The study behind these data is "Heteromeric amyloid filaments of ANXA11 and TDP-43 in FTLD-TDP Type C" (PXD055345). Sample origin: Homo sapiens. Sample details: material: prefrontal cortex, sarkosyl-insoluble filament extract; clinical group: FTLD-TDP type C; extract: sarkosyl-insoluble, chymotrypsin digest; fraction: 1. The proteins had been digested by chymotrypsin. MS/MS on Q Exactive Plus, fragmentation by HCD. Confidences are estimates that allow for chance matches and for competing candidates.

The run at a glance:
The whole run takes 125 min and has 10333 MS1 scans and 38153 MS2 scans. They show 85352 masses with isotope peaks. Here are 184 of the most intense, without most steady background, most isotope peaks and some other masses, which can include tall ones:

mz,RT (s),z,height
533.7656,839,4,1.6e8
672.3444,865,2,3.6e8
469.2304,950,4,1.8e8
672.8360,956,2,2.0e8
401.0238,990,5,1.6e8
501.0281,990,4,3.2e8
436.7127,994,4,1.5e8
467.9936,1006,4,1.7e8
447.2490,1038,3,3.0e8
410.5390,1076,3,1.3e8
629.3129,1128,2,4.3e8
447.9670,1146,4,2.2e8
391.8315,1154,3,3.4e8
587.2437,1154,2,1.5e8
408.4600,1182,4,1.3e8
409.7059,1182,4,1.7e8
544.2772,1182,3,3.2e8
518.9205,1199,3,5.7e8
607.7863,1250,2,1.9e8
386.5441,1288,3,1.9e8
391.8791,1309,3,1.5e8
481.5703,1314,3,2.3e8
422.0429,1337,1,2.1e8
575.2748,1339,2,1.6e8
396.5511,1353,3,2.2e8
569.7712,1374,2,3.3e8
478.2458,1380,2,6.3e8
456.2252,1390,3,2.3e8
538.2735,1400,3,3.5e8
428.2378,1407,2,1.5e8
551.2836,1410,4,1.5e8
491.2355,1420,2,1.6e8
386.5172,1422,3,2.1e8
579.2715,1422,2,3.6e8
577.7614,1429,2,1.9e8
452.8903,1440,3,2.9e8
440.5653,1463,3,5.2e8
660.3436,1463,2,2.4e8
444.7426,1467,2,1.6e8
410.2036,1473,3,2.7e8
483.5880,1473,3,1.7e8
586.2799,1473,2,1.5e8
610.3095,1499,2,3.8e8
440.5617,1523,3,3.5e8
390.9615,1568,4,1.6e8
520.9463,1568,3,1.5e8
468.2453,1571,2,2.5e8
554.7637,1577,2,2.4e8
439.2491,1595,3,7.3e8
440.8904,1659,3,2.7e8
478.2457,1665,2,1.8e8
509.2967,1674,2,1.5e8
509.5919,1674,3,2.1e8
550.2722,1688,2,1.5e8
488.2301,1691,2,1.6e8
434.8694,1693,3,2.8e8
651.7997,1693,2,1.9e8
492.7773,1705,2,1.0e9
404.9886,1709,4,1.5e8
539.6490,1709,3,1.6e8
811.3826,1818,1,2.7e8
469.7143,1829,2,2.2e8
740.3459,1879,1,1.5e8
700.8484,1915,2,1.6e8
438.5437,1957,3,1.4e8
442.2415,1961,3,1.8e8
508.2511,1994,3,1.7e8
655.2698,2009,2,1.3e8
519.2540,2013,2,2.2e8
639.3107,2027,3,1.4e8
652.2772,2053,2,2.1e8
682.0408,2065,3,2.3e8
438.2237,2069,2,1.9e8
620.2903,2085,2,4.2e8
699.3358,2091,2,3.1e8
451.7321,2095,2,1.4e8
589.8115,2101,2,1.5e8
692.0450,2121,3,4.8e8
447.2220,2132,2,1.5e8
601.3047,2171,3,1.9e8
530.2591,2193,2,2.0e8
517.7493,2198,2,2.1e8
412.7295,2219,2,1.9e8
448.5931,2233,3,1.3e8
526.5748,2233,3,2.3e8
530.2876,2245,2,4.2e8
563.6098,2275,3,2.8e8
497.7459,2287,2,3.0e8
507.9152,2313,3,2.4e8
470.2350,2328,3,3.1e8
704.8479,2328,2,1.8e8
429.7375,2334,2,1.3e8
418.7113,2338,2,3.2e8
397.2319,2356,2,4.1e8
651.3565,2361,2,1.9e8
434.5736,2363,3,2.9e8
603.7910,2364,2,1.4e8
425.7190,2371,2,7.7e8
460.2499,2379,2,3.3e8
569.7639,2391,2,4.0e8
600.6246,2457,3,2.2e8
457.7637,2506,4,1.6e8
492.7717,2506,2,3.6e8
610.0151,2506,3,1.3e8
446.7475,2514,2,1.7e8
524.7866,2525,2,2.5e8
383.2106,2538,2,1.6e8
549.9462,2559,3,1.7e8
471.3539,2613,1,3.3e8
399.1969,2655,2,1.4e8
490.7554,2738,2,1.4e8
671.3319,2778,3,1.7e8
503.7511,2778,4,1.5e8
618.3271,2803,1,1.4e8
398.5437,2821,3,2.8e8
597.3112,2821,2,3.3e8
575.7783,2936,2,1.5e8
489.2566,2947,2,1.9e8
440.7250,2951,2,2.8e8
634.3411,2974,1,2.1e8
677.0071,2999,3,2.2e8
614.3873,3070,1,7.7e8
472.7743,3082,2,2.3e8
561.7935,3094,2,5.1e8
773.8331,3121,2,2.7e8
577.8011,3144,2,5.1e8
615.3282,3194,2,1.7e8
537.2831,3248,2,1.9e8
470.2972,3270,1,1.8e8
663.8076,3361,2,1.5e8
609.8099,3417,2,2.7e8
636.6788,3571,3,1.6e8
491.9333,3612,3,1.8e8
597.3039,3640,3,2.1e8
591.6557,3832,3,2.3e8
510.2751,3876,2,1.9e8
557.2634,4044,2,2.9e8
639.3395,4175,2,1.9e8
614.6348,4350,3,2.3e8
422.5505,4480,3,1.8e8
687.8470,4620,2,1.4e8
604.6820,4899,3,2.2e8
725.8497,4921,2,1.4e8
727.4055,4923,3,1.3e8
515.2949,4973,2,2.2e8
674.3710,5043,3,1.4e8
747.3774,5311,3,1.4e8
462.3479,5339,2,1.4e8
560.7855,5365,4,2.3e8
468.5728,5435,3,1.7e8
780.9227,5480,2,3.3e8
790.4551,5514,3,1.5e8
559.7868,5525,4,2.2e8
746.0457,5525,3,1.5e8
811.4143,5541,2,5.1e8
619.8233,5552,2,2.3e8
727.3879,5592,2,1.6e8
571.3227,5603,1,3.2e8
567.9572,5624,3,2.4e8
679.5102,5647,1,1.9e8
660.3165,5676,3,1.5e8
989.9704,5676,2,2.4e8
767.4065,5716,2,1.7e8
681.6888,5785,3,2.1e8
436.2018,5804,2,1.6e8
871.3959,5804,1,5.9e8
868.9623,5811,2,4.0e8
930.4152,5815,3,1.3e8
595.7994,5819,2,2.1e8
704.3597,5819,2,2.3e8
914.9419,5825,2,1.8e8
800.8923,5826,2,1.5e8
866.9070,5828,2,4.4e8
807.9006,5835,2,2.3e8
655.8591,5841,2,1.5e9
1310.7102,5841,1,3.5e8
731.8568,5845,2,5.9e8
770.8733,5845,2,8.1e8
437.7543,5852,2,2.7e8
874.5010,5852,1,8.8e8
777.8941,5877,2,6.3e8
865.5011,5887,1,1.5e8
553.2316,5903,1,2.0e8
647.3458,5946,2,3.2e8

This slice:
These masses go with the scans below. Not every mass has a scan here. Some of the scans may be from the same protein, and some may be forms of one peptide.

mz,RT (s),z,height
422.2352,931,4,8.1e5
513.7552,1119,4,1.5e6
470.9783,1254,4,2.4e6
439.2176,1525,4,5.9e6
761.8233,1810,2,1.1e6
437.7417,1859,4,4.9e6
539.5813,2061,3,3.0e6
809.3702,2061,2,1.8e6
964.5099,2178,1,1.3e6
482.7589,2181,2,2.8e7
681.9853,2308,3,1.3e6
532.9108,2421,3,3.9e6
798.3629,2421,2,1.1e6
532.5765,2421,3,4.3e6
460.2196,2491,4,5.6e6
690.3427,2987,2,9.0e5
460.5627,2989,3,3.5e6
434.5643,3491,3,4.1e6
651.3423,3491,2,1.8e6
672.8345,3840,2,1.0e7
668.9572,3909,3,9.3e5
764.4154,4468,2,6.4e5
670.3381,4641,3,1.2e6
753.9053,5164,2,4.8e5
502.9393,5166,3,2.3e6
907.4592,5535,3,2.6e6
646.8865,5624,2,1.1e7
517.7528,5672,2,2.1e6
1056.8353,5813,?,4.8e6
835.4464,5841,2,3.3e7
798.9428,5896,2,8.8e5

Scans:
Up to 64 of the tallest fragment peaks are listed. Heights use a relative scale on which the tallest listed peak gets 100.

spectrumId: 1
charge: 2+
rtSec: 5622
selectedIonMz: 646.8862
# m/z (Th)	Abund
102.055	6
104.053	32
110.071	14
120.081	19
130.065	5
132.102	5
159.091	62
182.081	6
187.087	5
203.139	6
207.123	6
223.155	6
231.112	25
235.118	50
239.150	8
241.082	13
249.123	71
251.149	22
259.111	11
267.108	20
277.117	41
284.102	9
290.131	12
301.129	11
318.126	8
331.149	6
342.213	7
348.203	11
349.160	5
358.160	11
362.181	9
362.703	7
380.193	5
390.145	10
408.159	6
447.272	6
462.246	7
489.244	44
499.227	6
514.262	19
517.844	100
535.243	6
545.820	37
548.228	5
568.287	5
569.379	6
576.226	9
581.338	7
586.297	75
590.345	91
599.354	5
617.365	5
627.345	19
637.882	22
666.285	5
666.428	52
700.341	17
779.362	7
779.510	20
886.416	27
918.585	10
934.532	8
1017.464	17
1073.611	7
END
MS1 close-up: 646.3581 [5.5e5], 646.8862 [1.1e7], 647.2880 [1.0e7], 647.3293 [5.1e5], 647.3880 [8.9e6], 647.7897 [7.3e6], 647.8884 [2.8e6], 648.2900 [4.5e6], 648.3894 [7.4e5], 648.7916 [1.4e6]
Proposed peptides: {"(+42.01)-SEVRLPPLRAL": "near certain"}
Annotated peaks: a1 102.055; y1 132.102; y2 203.139; b2-H2O 241.082; y3-NH3 342.213; b3 358.160; b6++ 362.703; b4 514.262; y9++ 517.844; b9++ 545.820; y5 569.379; b10++ 581.338; a5 599.354; b5 627.345; precursor-H2O++ 637.882; y6 666.428; y7 779.510; y8-NH3 918.585; b8 934.532; b9-NH3 1073.611
Further peaks fit a co-eluting peptide: EFMWNPHLGY, charge 2, m/z 647.29; its peaks: y1 182.081; b2 277.117; b3 408.159; y4 489.244; y5 586.297; y6 700.341; y7 886.416; y8 1017.464

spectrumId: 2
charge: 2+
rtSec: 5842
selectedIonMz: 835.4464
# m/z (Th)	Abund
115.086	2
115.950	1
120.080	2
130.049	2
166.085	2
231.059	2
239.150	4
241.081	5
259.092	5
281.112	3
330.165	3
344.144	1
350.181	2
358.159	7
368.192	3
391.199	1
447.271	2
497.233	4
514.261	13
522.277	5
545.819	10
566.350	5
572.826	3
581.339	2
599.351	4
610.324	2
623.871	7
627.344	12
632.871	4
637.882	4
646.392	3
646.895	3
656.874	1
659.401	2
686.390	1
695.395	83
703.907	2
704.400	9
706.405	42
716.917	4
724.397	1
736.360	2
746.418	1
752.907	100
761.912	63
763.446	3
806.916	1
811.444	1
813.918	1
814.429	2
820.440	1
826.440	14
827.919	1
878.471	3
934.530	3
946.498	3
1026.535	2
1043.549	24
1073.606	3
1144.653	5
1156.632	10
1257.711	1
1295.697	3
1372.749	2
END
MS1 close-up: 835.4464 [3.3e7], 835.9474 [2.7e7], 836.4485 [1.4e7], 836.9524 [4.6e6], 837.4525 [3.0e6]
Against scan 1, the neutral mass is about 377.12 Da heavier. Recurring here: scan 1's b3, b4, b5, b8, b9++ and b10++. Moved by the same mass, divided by the ion's charge: scan 1's y5 to 946.498 (y8 here), y6 to 1043.549 (y9 here), y7 to 1156.632 (y10 here), y9++ to 706.405 (y12++ here).
Proposed peptides: {"(+42.01)-SEVRLPPLRALDDF": "near certain"}
Annotated peaks: immonium F 120.080; b1 130.049; y1 166.085; int. DD 231.059; b2-H2O 241.081; b2 259.092; y2 281.112; a3 330.165; int. LDD 344.144; b3 358.159; b4-NH3 497.233; b4 514.261; y9++ 522.277; b9++ 545.819; b10-NH3++ 572.826; b10++ 581.339; a5 599.351; b5-NH3 610.324; b5 627.344; b11++ 637.882; y11++ 656.874; b12-H2O++ 686.390; b12++ 695.395; y12++ 706.405; b6 724.397; y6 736.360; b13++ 752.907; precursor-H2O++ 826.440; b8 934.530; y8 946.498; y9 1043.549; b9-NH3 1073.606; b10-NH3 1144.653; y10 1156.632; y11-NH3 1295.697; b12-NH3 1372.749

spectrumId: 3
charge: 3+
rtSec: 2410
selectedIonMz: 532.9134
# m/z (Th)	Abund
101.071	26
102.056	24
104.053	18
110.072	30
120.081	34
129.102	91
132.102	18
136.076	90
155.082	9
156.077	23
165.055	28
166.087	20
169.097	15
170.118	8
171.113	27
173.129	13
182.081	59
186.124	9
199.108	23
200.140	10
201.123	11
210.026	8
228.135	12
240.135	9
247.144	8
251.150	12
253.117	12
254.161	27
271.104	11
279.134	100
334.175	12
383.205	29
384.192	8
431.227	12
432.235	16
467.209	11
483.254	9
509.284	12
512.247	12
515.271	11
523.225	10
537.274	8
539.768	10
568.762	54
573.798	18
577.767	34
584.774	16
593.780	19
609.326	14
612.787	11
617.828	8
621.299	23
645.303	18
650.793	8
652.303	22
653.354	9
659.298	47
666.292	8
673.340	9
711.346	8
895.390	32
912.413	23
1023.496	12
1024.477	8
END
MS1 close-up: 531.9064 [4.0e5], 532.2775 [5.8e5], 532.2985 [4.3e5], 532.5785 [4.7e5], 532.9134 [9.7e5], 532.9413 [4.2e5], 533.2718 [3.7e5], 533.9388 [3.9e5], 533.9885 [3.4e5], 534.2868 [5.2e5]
Proposed peptides: {"RPEPGDGGEKMYPY as its M+1 isotope": "near certain"}
Annotated peaks: immonium E 102.056; immonium M 104.053; immonium Y 136.076; int. PG 155.082; y1 182.081; b2 254.161; y2 279.134; b3 383.205; a5 509.284; b10++ 512.247; b5 537.274; b11-H2O++ 568.762; b11++ 577.767; b6 652.303; b12++ 659.298; b9 895.390

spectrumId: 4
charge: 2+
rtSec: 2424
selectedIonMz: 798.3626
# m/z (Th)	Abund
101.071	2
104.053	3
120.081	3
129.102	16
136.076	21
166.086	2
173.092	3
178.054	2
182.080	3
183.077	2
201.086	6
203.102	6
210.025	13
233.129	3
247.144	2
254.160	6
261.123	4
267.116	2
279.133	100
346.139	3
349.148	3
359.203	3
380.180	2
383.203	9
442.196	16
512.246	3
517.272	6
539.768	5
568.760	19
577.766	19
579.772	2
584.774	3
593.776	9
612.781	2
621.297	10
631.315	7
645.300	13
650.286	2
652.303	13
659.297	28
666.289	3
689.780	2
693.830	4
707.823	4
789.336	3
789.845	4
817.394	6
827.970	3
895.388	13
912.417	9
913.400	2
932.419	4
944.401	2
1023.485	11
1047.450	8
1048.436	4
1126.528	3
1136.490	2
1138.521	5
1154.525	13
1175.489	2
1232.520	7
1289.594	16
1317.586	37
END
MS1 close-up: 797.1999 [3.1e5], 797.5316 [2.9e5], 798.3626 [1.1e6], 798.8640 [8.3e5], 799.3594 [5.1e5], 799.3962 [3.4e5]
Proposed peptides: {"RPEPGDGGEKMYPY": "near certain"}
Annotated peaks: immonium M 104.053; immonium Y 136.076; y1 182.080; b2 254.160; y2-H2O 261.123; y2 279.133; b3 383.203; y3 442.196; b10++ 512.246; b11-H2O++ 568.760; b11++ 577.766; b12-H2O++ 650.286; b6 652.303; b12++ 659.297; b13++ 707.823; precursor-NH3++ 789.845; b9 895.388; b10 1023.485; a11 1126.528; b11 1154.525; a12 1289.594; b12 1317.586

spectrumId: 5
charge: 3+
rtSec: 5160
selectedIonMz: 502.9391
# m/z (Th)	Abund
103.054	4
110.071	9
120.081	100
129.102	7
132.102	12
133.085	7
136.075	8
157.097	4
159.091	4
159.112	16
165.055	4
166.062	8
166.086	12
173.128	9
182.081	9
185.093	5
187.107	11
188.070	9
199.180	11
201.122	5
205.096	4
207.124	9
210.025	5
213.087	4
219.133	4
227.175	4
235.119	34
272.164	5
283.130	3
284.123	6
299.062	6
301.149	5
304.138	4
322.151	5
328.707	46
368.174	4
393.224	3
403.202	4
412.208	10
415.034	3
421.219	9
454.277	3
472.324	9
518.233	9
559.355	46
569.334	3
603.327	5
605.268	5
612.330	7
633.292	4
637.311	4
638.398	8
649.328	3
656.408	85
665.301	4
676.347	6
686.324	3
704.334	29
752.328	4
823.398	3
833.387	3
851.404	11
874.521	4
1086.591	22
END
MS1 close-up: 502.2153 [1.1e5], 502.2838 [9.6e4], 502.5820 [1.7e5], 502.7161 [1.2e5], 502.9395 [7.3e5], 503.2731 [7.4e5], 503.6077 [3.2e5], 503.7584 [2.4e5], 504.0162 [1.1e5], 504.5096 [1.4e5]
Proposed peptides: {"VSPHPDAFPSLRAL": "near certain"}
Annotated peaks: immonium H 110.071; immonium F 120.081; y1 132.102; int. SP-CO 157.097; a2 159.112; int. SL-CO 173.128; int. SP 185.093; b2 187.107; int. SL 201.122; int. PH-CO 207.124; int. PD 213.087; int. PH 235.119; int. PDA 284.123; int. SPH-H2O 304.138; int. SPH 322.151; y6++ 328.707; a4 393.224; b4 421.219; int. PSLR 454.277; y4 472.324; int. PHPDA 518.233; y5 559.355; y11-H2O++ 603.327; y11++ 612.330; b6 633.292; y6-H2O 638.398; y6 656.408; int. PHPDAF 665.301; b7-H2O 686.324; b7 704.334; b8-H2O 833.387; b8 851.404; y8 874.521; y10 1086.591

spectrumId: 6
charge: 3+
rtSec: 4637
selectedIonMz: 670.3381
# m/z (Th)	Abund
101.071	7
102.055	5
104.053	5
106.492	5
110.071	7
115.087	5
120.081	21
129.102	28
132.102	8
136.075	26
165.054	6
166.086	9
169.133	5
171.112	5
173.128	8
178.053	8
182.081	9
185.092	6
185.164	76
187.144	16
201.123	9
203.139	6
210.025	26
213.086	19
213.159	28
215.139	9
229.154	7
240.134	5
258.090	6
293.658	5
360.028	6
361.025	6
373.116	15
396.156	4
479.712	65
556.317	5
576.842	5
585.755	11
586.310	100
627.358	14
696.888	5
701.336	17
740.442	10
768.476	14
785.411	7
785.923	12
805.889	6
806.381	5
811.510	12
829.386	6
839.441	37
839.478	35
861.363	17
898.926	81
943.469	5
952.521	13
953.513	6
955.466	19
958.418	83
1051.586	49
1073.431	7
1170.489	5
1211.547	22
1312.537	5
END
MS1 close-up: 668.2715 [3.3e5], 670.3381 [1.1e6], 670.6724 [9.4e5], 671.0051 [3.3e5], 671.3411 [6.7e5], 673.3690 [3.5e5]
Proposed peptides: {"VLGSARLAAPDPC(+57.02)DPQRW": "near certain"}
Annotated peaks: immonium Q 101.071; int. LG 171.112; int. PD-CO 185.092; a2 185.164; int. PD 213.086; b2 213.159; int. AAP 240.134; int. PC(+57.02) 258.090; y4++ 293.658; int. DPC(+57.02) 373.116; y7++ 479.712; y9++ 585.755; y4 586.310; y5 701.336; b8 768.476; y6 861.363; y16++ 898.926; y17++ 955.466; y7 958.418; b11 1051.586; y8 1073.431; y9 1170.489

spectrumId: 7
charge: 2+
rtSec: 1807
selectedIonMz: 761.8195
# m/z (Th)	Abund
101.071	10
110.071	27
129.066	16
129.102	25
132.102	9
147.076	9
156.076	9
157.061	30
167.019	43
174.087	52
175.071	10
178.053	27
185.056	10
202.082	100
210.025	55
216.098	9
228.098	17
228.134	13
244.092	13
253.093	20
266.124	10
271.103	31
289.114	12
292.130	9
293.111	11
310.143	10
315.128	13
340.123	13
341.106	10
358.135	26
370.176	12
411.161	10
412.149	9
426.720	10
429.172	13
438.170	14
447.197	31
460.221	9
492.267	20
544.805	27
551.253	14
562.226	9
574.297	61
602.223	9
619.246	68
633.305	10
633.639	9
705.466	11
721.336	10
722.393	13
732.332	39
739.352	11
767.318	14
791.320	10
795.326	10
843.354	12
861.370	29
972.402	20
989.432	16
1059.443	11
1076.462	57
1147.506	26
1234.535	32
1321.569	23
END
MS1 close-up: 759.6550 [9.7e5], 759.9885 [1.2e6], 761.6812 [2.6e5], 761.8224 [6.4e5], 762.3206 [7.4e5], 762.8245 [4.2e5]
Proposed peptides: {"NSSSASQEIGDHQY": "near certain"}
Annotated peaks: immonium Q 101.071; immonium H 110.071; int. SS-CO 147.076; int. SS-H2O 157.061; a2 174.087; int. SS 175.071; b2-NH3 185.056; b2 202.082; int. SQ 216.098; int. DH 253.093; int. HQ 266.124; b3-H2O 271.103; b3 289.114; y2-H2O 292.130; y2-NH3 293.111; y2 310.143; b4-H2O 358.135; b5-H2O 429.172; y3 447.197; y4 562.226; y5-NH3 602.223; y5 619.246; y6 732.332; b8 791.320; y7-H2O 843.354; y7 861.370; y8-NH3 972.402; y8 989.432; b11 1076.462; y10 1147.506; y11 1234.535; y12 1321.569

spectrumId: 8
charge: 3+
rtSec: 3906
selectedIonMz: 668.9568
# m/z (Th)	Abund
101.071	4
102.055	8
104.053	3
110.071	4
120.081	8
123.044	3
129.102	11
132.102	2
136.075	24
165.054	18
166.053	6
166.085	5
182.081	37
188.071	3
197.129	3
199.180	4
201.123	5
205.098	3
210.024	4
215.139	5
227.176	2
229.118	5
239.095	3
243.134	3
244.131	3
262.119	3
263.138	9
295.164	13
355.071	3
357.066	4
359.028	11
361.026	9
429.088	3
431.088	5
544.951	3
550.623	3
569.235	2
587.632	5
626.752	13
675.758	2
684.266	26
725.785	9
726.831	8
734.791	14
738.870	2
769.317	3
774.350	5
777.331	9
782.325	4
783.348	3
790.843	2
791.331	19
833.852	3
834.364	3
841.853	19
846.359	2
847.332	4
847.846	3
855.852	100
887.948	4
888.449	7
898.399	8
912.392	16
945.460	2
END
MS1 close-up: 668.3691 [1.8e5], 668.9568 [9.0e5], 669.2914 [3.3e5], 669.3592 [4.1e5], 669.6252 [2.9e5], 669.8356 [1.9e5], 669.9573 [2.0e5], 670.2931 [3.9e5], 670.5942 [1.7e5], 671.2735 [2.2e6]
Proposed peptides: {"REC(+57.02)ERDYQDDTLELY": "near certain"}
Annotated peaks: immonium Q 101.071; immonium E 102.055; immonium Y 136.075; y1 182.081; int. TL-H2O 197.129; int. TL 215.139; int. LE 243.134; y2 295.164; b8++ 569.235; b9++ 626.752; b10-NH3++ 675.758; b10++ 684.266; b11-H2O++ 725.785; b11++ 734.791; b12-H2O++ 782.325; b12++ 791.331; b13-NH3++ 847.332; b13++ 855.852; b14++ 912.392

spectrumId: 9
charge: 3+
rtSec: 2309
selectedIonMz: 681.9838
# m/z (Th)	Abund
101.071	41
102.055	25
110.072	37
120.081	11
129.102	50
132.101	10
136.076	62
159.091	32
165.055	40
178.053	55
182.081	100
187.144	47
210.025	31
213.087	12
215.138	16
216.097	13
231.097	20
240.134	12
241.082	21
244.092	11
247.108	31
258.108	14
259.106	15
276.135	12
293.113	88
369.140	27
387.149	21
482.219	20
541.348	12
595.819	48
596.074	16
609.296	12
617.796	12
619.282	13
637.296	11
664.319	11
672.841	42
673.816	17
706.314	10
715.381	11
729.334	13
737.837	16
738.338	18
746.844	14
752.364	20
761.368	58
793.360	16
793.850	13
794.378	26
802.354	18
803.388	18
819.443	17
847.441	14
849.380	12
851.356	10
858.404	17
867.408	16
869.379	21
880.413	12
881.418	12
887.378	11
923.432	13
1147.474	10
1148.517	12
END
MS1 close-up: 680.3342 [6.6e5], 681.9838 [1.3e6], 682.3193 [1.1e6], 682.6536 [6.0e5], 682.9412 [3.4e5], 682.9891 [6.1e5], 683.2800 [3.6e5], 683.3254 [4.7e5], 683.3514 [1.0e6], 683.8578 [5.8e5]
Proposed peptides: {"EEQLHSYPHKDQLQEY": "near certain"}
Annotated peaks: immonium Q 101.071; a1 102.055; immonium H 110.072; immonium Y 136.076; y1 182.081; int. DQ-CO 216.097; a2 231.097; b2-H2O 241.082; int. DQ 244.092; int. EQ 258.108; y2-H2O 293.113; b3-H2O 369.140; b3 387.149; b4-H2O 482.219; a5 609.296; b5-H2O 619.282; b5 637.296; b11-H2O++ 673.816; b6-H2O 706.314; b12-H2O++ 737.837; b12-NH3++ 738.338; b12++ 746.844; b13-H2O++ 794.378; b13++ 803.388; b14-H2O++ 858.404; b14++ 867.408; b7-H2O 869.379; b7 887.378; y7 923.432

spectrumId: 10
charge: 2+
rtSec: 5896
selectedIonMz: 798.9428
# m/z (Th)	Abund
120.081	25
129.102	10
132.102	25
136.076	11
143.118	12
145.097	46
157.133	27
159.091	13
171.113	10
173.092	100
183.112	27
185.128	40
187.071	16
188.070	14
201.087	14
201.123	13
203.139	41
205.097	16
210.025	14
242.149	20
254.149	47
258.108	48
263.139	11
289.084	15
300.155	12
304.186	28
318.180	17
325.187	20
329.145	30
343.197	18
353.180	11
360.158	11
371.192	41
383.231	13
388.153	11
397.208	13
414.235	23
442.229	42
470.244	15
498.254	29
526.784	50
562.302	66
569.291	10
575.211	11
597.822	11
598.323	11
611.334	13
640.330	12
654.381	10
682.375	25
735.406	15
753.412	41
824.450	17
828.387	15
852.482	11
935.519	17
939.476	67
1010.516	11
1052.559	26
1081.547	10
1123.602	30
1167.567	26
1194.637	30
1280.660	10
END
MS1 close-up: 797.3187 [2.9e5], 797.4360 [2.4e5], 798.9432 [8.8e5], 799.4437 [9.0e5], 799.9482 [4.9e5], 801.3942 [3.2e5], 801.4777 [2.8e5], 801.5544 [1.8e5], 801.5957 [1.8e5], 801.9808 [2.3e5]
Proposed peptides: {"LAGEAPTLADLAAVTAL": "near certain"}
Annotated peaks: y1 132.102; a2 157.133; b2 185.128; y2 203.139; b3 242.149; int. AGE 258.108; int. LAD 300.155; y3 304.186; int. AGEA 329.145; a4 343.197; b4-H2O 353.180; b4 371.192; int. APTL 383.231; a5 414.235; b5 442.229; int. PTLAD 498.254; int. PTLADL 611.334; b7 640.330; b8-H2O 735.406; b8 753.412; b9 824.450; b10 939.476; b11 1052.559; b12 1123.602; b13 1194.637

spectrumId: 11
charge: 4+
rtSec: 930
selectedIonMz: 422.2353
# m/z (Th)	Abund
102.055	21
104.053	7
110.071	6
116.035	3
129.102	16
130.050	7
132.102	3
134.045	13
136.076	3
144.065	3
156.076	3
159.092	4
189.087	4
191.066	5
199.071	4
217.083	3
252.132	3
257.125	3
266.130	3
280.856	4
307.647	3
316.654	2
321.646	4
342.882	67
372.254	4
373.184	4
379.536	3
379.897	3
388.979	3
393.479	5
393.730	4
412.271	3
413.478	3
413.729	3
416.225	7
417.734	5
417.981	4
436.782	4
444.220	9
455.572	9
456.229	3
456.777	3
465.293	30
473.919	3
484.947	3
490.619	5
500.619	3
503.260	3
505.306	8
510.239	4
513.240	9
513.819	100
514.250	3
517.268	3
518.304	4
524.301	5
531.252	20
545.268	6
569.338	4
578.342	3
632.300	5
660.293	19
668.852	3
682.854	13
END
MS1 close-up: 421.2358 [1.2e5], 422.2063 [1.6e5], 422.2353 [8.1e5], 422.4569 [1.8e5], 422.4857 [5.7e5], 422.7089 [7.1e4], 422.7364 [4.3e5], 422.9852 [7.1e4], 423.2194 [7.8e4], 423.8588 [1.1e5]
Proposed peptides: {"DTRASEPGKKRVRW": "near certain"}
Annotated peaks: immonium E 102.055; immonium W 159.092; a2 189.087; b2-H2O 199.071; b2 217.083; b5-H2O++ 257.125; b5++ 266.130; b6-H2O++ 321.646; y8+++ 342.882; b3 373.184; y13++++ 393.479; y13++++ iso1 393.730; a4 416.225; precursor-H2O++++ 417.734; precursor-NH3++++ 417.981; y6++ 436.782; b4 444.220; y7-NH3++ 456.777; y7++ 465.293; y12+++ 490.619; a5 503.260; y8-NH3++ 505.306; b5-H2O 513.240; y8++ 513.819; y13+++ 524.301; b5 531.252; y9-H2O++ 569.338; y9++ 578.342; a6 632.300; b6 660.293

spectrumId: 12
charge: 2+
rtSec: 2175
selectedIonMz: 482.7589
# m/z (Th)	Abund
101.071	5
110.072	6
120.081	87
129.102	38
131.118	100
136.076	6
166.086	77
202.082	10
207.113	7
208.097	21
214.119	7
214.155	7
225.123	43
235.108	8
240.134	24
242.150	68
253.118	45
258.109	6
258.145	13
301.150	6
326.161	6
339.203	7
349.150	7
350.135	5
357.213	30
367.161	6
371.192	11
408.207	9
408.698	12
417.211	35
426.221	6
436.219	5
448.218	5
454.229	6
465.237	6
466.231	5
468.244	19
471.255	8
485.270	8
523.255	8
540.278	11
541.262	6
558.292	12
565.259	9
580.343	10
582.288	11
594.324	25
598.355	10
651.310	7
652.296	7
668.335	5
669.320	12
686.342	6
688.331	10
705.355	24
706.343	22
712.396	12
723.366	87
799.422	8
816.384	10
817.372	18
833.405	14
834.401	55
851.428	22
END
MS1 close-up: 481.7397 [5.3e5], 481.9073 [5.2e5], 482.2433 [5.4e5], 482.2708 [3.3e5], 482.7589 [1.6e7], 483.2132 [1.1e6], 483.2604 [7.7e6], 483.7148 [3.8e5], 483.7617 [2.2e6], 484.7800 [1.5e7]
Proposed peptides: {"LQEKVNSF": "near certain"}
Annotated peaks: immonium Q 101.071; immonium F 120.081; y1 166.086; int. NS 202.082; int. VN 214.119; a2 214.155; b2-NH3 225.123; y2-H2O 235.108; int. EK-H2O 240.134; b2 242.150; y2 253.118; int. QE 258.109; int. EK 258.145; int. VNS 301.150; int. EKV-H2O 339.203; y3-H2O 349.150; y3-NH3 350.135; int. EKV 357.213; y3 367.161; b3 371.192; y7-H2O++ 417.211; y7++ 426.221; y4-H2O 448.218; y4 466.231; int. EKVN 471.255; int. QEKV 485.270; b5-H2O 580.343; y5 594.324; b5 598.355; y6-H2O 705.355; y6-NH3 706.343; b6 712.396; y6 723.366; y7-NH3 834.401; y7 851.428

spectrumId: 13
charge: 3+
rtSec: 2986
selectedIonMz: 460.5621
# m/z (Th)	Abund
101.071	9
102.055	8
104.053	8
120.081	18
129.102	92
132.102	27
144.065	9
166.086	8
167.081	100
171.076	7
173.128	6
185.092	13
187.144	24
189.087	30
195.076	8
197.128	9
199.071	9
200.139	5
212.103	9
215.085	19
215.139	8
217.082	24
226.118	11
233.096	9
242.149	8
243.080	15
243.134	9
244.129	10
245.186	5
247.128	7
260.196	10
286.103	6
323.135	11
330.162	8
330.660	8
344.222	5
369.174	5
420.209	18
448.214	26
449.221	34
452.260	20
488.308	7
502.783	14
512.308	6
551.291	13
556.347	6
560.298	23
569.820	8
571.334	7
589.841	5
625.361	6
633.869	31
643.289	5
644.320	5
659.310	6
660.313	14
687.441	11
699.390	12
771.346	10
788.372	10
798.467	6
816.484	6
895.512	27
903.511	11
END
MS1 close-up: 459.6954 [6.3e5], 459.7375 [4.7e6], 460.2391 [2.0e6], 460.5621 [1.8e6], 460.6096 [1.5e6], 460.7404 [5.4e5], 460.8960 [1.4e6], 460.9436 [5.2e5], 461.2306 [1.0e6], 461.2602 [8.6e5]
Proposed peptides: {"EMDTSEAKLDKL": "near certain"}
Annotated peaks: a1 102.055; immonium M 104.053; y1 132.102; a2 233.096; b2-H2O 243.080; y2 260.196; y6++ 344.222; y8++ 452.260; y4 488.308; y9++ 502.783; y10-H2O++ 551.291; y10++ 560.298; y6 687.441; y7-H2O 798.467; y7 816.484; y8 903.511

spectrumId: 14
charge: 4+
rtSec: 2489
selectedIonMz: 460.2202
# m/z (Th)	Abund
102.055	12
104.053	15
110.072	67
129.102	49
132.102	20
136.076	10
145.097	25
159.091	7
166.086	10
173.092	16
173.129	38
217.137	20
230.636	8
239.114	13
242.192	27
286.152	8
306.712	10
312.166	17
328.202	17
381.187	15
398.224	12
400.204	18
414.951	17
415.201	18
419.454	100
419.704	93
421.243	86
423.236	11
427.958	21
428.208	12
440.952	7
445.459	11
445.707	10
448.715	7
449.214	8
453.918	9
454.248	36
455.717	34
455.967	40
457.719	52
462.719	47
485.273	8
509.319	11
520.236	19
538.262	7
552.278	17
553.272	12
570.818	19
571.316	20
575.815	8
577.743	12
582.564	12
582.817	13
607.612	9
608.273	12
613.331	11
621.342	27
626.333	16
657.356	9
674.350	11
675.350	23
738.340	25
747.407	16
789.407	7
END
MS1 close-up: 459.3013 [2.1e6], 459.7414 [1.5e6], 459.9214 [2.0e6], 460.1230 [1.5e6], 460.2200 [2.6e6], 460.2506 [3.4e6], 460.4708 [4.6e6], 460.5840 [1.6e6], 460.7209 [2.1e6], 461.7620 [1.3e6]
Proposed peptides: {"ERERLDDWDRERY": "near certain"}
Annotated peaks: a1 102.055; immonium Y 136.076; immonium W 159.091; b2 286.152; y4++ 312.166; b6++ 400.204; b3 415.201; y12++++ 427.958; y12++++ iso1 428.208; b7-H2O++ 448.715; y3-H2O 449.214; precursor-H2O++++ 455.717; precursor-NH3++++ 455.967; b7++ 457.719; y6++ 462.719; y7++ 520.236; y8++ 577.743; b9++ 608.273; y5 738.340

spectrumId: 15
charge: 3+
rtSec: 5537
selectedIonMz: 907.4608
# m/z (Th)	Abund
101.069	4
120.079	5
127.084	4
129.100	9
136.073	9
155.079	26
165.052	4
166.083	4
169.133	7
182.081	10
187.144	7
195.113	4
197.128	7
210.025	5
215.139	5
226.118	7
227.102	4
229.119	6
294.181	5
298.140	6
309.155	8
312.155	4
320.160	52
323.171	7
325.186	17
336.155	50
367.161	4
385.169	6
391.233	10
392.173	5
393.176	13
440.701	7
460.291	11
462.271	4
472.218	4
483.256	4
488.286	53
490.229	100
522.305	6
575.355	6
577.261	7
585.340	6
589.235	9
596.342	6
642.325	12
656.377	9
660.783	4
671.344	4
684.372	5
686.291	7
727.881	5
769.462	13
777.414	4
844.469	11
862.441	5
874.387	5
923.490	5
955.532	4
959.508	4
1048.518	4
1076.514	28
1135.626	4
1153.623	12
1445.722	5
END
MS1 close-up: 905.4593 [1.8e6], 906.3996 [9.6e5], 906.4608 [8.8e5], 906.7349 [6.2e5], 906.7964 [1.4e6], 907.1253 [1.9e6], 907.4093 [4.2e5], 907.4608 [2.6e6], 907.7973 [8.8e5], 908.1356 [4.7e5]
Proposed peptides: {"GGSSHYPPPPVPPPPPVALPEASPGPGY as its M+2 isotope": "very likely"}
Annotated peaks: immonium Y 136.073; y1 182.081; int. PPV 294.181; int. PEA 298.140; int. PGPG 309.155; y3 336.155; int. PEAS 385.169; int. PPPV 391.233; b8++ 392.173; y4 393.176; b9++ 440.701; int. PPPVA 462.271; int. PPPPV 488.286; y5 490.229; int. PPPVAL 575.355; y6 577.261; int. PPPPVP 585.340; b6 589.235; b7 686.291; y9 874.387; a11 1048.518; b11 1076.514

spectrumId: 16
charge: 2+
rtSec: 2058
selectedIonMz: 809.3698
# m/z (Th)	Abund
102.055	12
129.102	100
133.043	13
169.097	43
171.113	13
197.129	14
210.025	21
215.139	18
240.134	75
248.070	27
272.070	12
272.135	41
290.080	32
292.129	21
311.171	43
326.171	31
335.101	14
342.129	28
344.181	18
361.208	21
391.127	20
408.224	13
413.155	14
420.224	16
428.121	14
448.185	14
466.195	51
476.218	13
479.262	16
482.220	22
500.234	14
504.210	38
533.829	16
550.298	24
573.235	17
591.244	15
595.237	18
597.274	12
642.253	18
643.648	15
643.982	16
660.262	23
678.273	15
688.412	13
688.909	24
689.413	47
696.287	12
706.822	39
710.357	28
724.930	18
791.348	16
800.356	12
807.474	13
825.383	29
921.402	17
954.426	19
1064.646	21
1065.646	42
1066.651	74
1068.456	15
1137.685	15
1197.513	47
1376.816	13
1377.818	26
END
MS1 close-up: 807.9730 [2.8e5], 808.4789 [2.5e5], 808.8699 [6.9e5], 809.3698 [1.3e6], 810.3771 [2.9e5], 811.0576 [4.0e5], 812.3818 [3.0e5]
Proposed peptides: {"RDPNNIDENEKSW as its M+1 isotope": "near certain"}
Annotated peaks: immonium E 102.055; b2 272.135; y2 292.129; y3 420.224; b5 597.274; b12++ 706.822; b6 710.357; precursor-NH3++ 800.356; b7 825.383; b8 954.426; b10 1197.513

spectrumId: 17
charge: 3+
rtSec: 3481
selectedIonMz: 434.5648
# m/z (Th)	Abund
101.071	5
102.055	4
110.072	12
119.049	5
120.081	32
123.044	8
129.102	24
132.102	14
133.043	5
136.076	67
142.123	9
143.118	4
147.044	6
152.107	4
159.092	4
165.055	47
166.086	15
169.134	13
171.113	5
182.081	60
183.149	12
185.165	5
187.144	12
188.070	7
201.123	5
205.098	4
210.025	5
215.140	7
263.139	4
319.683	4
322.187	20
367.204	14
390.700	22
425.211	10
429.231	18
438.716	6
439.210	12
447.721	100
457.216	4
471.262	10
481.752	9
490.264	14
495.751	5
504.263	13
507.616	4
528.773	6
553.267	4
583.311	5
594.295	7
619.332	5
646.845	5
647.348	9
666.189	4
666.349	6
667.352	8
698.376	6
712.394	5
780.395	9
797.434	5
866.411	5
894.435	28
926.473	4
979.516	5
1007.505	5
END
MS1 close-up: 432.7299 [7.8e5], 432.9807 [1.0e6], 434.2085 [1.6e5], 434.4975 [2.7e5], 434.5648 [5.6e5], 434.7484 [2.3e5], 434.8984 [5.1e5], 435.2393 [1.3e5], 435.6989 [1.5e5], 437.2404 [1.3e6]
Proposed peptides: {"C(+57.02)HRVINNLLY": "near certain"}
Annotated peaks: immonium H 110.072; a1 133.043; immonium Y 136.076; y1 182.081; b6++ 390.700; b7-H2O++ 438.716; b7-NH3++ 439.210; b7++ 447.721; b8-NH3++ 495.751; b8++ 504.263; b4 553.267; b5 666.349; b6 780.395; b7 894.435

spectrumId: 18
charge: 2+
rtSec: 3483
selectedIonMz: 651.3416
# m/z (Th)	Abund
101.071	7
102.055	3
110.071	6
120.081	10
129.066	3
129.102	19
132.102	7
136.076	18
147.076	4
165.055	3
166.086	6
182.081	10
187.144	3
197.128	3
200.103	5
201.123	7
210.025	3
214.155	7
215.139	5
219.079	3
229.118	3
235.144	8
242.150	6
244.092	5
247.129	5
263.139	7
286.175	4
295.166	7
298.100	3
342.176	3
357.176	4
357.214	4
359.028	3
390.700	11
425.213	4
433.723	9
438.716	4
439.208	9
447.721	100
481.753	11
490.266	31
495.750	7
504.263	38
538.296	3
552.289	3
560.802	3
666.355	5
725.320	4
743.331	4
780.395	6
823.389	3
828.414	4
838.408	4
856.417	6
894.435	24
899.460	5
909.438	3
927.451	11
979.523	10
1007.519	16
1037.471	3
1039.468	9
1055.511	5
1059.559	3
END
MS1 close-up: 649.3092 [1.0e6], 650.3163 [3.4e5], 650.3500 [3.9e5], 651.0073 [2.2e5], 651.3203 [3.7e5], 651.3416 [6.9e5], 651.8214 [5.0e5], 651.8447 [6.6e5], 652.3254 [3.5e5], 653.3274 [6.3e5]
Same neutral mass as scan 17, at another charge and at about the same time. Shared peaks include that scan's b5, b6, b6++, b7, b7++, b8++ and y1.
Proposed peptides: {"C(+57.02)HRVINNLLY": "near certain"}
Annotated peaks: immonium H 110.071; immonium Y 136.076; y1 182.081; y2 295.166; b2 298.100; int. INN 342.176; b6++ 390.700; b7-H2O++ 438.716; b7-NH3++ 439.208; b7++ 447.721; b8-NH3++ 495.750; b8++ 504.263; b9-NH3++ 552.289; b9++ 560.802; b5 666.355; b6 780.395; b7 894.435; a8 979.523; b8 1007.519
Further peaks fit a co-eluting peptide: EVERDNLAQDL, charge 2, m/z 651.32; its peaks: y1 132.102; b2 229.118; y2 247.129; b6 743.331; b7 856.417; b8 927.451; b9 1055.511

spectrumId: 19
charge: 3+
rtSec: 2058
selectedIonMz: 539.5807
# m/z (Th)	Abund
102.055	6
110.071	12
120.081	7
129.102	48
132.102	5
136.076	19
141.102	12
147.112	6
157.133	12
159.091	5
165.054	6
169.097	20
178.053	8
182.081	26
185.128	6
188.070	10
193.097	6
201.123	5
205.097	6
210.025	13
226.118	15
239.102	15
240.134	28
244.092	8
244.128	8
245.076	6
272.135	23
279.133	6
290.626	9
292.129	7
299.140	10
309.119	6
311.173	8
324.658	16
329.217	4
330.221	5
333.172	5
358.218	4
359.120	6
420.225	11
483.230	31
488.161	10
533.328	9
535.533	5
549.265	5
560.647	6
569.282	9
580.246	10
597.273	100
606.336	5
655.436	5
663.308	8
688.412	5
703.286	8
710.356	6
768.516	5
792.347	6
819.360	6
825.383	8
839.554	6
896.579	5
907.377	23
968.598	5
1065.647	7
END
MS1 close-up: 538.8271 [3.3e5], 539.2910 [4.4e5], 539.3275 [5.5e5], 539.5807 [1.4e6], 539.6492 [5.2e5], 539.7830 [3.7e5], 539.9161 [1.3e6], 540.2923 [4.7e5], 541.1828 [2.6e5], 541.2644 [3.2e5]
Proposed peptides: {"RDPNNIDENEKSW": "near certain"}
Annotated peaks: immonium E 102.055; immonium W 159.091; y1 205.097; b2 272.135; b5-NH3++ 290.626; y2 292.129; b5++ 299.140; int. DEN 359.120; y3 420.225; b4 483.230; int. DENE 488.161; y4 549.265; a5 569.282; b5-NH3 580.246; b5 597.273; y5 663.308; b6 710.356; y6 792.347; b7 825.383; y7 907.377

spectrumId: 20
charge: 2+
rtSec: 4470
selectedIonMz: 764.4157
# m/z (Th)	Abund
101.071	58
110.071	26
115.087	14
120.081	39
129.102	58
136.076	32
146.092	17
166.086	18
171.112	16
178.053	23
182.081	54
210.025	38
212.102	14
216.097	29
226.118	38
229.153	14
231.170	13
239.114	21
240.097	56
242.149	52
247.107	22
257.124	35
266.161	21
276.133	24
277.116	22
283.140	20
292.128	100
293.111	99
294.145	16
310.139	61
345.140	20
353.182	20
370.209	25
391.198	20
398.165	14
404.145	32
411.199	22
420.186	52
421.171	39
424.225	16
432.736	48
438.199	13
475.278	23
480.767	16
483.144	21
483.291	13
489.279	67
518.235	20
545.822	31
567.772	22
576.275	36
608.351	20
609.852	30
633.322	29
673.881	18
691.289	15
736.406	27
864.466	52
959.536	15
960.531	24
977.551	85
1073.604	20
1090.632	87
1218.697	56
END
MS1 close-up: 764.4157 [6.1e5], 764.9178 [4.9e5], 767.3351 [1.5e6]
Proposed peptides: {"KHTQLQQILQQY": "near certain"}
Annotated peaks: immonium Q 101.071; immonium H 110.071; immonium Y 136.076; y1 182.081; int. HT 239.114; int. QL 242.149; int. QQ 257.124; b2 266.161; y2-H2O 292.128; y2-NH3 293.111; y2 310.139; int. QLQ 370.209; y3-H2O 420.186; y3-NH3 421.171; b7-NH3++ 424.225; b7++ 432.736; y3 438.199; b8-NH3++ 480.767; int. LQQI 483.291; b8++ 489.279; b9++ 545.822; b5 608.351; b10++ 609.852; b11++ 673.881; b6 736.406; b7 864.466; b8-H2O 959.536; b8-NH3 960.531; b8 977.551; b9-NH3 1073.604; b9 1090.632; b10 1218.697

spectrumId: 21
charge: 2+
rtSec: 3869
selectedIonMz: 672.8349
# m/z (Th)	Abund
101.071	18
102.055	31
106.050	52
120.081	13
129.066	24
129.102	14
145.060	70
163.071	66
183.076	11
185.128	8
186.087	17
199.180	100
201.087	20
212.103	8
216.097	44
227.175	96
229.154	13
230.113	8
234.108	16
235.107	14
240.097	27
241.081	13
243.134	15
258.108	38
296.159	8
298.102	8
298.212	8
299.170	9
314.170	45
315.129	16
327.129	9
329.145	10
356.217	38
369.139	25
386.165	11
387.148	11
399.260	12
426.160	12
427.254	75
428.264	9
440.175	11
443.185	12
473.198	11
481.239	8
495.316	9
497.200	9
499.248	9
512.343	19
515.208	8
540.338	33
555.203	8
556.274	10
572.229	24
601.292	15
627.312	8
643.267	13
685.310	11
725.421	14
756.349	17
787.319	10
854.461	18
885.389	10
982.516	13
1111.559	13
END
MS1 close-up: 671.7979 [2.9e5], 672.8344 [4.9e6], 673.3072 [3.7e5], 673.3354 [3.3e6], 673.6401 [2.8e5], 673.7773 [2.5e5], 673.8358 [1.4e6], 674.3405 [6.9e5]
Proposed peptides: {"LLEALGQEQEAGS": "near certain"}
Annotated peaks: immonium Q 101.071; immonium E 102.055; y1 106.050; int. AG 129.066; y2-H2O 145.060; y2 163.071; int. EA-H2O 183.076; int. AL 185.128; int. GQ 186.087; a2 199.180; int. EA 201.087; y3-H2O 216.097; b2 227.175; int. QE-CO 230.113; y3 234.108; int. QE-H2O 240.097; int. LE 243.134; int. QE 258.108; int. LEA-H2O 296.159; int. LGQ 299.170; int. LEA 314.170; int. GQE 315.129; int. QEA 329.145; b3 356.217; int. EQE-H2O 369.139; int. QEQ 386.165; int. EQE 387.148; a4 399.260; b4 427.254; int. GQEQ 443.185; y5-H2O 473.198; a5 512.343; int. QEQE 515.208; b5 540.338; b7 725.421; y8-H2O 787.319; b8 854.461; b9 982.516; b10 1111.559

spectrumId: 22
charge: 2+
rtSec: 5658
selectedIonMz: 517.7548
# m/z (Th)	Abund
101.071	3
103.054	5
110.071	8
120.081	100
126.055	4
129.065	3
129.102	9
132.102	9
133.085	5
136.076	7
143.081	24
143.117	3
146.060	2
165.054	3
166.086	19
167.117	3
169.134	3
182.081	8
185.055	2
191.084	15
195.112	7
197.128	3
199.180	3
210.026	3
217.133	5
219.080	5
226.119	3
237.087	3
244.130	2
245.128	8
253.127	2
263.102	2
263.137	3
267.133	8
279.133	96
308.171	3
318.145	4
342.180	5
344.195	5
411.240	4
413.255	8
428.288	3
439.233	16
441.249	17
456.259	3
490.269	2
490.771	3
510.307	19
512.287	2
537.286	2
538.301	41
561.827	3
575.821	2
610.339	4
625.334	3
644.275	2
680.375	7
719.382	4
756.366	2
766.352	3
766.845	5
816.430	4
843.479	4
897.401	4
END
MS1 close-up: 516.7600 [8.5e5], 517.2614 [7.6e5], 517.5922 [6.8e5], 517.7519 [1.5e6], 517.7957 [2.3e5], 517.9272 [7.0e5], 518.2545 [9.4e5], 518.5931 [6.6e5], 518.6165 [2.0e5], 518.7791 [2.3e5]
Proposed peptides: {"SMPPPFVPY": "very likely"}
Annotated peaks: immonium F 120.081; immonium Y 136.076; int. PP-CO 167.117; int. VP-CO 169.134; y1 182.081; a2 191.084; int. PP 195.112; int. VP 197.128; int. PF-CO 217.133; b2 219.080; int. PF 245.128; y2 279.133; int. PPF 342.180; int. PFV 344.195; int. PPPF 439.233; int. PPFV 441.249; int. PPPFV 538.301; y6 719.382; b7 756.366; y7 816.430

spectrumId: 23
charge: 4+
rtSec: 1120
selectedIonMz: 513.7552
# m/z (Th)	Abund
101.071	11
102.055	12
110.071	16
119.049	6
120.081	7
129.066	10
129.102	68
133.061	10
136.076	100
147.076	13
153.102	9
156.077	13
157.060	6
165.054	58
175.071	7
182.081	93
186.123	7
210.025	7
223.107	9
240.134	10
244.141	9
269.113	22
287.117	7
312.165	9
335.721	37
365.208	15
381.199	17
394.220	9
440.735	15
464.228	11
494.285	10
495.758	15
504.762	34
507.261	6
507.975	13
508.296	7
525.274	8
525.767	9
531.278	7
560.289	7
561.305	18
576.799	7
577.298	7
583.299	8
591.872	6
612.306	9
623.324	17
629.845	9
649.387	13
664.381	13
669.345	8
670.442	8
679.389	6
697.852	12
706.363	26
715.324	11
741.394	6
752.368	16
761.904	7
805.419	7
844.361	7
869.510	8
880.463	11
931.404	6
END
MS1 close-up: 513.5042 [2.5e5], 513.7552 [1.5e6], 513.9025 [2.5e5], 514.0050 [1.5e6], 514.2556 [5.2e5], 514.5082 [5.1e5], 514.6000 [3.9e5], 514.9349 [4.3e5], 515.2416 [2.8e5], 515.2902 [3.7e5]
Proposed peptides: {"SRHLEEKQLSEGKSSSSY": "near certain"}
Annotated peaks: immonium Q 101.071; immonium E 102.055; immonium H 110.071; immonium Y 136.076; int. SS-CO 147.076; int. SS-H2O 157.060; int. SS 175.071; y1 182.081; int. GK 186.123; b2 244.141; y2 269.113; b5++ 312.165; b3 381.199; b7++ 440.735; b4 494.285; b8-H2O++ 495.758; b8++ 504.762; b9++ 561.305; b5 623.324; b11++ 669.345; b12++ 697.852; y7 715.324; b6 752.368; b13++ 761.904; b14++ 805.419; y8 844.361; b7 880.463; y9 931.404

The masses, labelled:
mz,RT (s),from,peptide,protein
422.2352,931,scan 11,DTRASEPGKKRVRW,YLPM1
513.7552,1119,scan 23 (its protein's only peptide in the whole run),SRHLEEKQLSEGKSSSSY,GEMIN5 (rests on one peptide)
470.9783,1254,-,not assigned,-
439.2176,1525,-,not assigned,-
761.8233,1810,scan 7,NSSSASQEIGDHQY,STXBP5L
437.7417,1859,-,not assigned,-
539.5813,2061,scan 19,RDPNNIDENEKSW,STXBP5L
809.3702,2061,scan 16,RDPNNIDENEKSW as its M+1 isotope,STXBP5L
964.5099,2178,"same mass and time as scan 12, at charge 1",LQEKVNSF,YLPM1
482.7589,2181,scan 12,LQEKVNSF,YLPM1
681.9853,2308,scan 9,EEQLHSYPHKDQLQEY,YLPM1
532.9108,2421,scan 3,RPEPGDGGEKMYPY as its M+1 isotope,YLPM1
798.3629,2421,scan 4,RPEPGDGGEKMYPY,YLPM1
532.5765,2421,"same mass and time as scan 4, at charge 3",RPEPGDGGEKMYPY,YLPM1
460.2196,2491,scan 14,ERERLDDWDRERY,YLPM1
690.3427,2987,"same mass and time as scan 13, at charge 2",EMDTSEAKLDKL,YLPM1
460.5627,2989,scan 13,EMDTSEAKLDKL,YLPM1
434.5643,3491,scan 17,C(+57.02)HRVINNLLY,PRAF2
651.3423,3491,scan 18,C(+57.02)HRVINNLLY,PRAF2
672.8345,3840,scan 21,LLEALGQEQEAGS,PRAF2
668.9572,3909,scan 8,REC(+57.02)ERDYQDDTLELY,YLPM1
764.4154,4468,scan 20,KHTQLQQILQQY,YLPM1
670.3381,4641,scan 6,VLGSARLAAPDPC(+57.02)DPQRW,PRAF2
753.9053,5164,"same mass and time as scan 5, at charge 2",VSPHPDAFPSLRAL,VARS1
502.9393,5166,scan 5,VSPHPDAFPSLRAL,VARS1
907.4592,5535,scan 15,GGSSHYPPPPVPPPPPVALPEASPGPGY as its M+2 isotope,YLPM1
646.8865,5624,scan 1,(+42.01)-SEVRLPPLRAL,PRAF2
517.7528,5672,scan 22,SMPPPFVPY,YLPM1
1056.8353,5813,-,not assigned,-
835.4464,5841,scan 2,(+42.01)-SEVRLPPLRALDDF,PRAF2
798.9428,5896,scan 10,LAGEAPTLADLAAVTAL,VARS1

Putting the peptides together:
- Scans 1, 2, 6, 17, 18 and 21: 5 peptides of PRA1 family protein 2 (PRAF2, O60831). These scans cover residues 2-43 and 166-178 of its 178 residues.
- Scans 3, 4, 8, 9, 11, 12, 13, 14, 15, 20 and 22: 10 peptides of YLP motif-containing protein 1 (YLPM1, P49750). These scans cover residues 9-36, 408-419, 463-478, 496-503, 515-523, 1170-1183, 1214-1226, 1228-1242, 2046-2057 and 2088-2101 of its 2146 residues.
- Scans 5 and 10: 2 peptides of Valine--tRNA ligase (VARS1, P26640). These scans cover residues 6-19 and 152-168 of its 1264 residues.
- Scans 7, 16 and 19: 2 peptides of Syntaxin-binding protein 5-like (STXBP5L, Q9Y2K9). These scans cover residues 917-929 and 936-949 of its 1186 residues.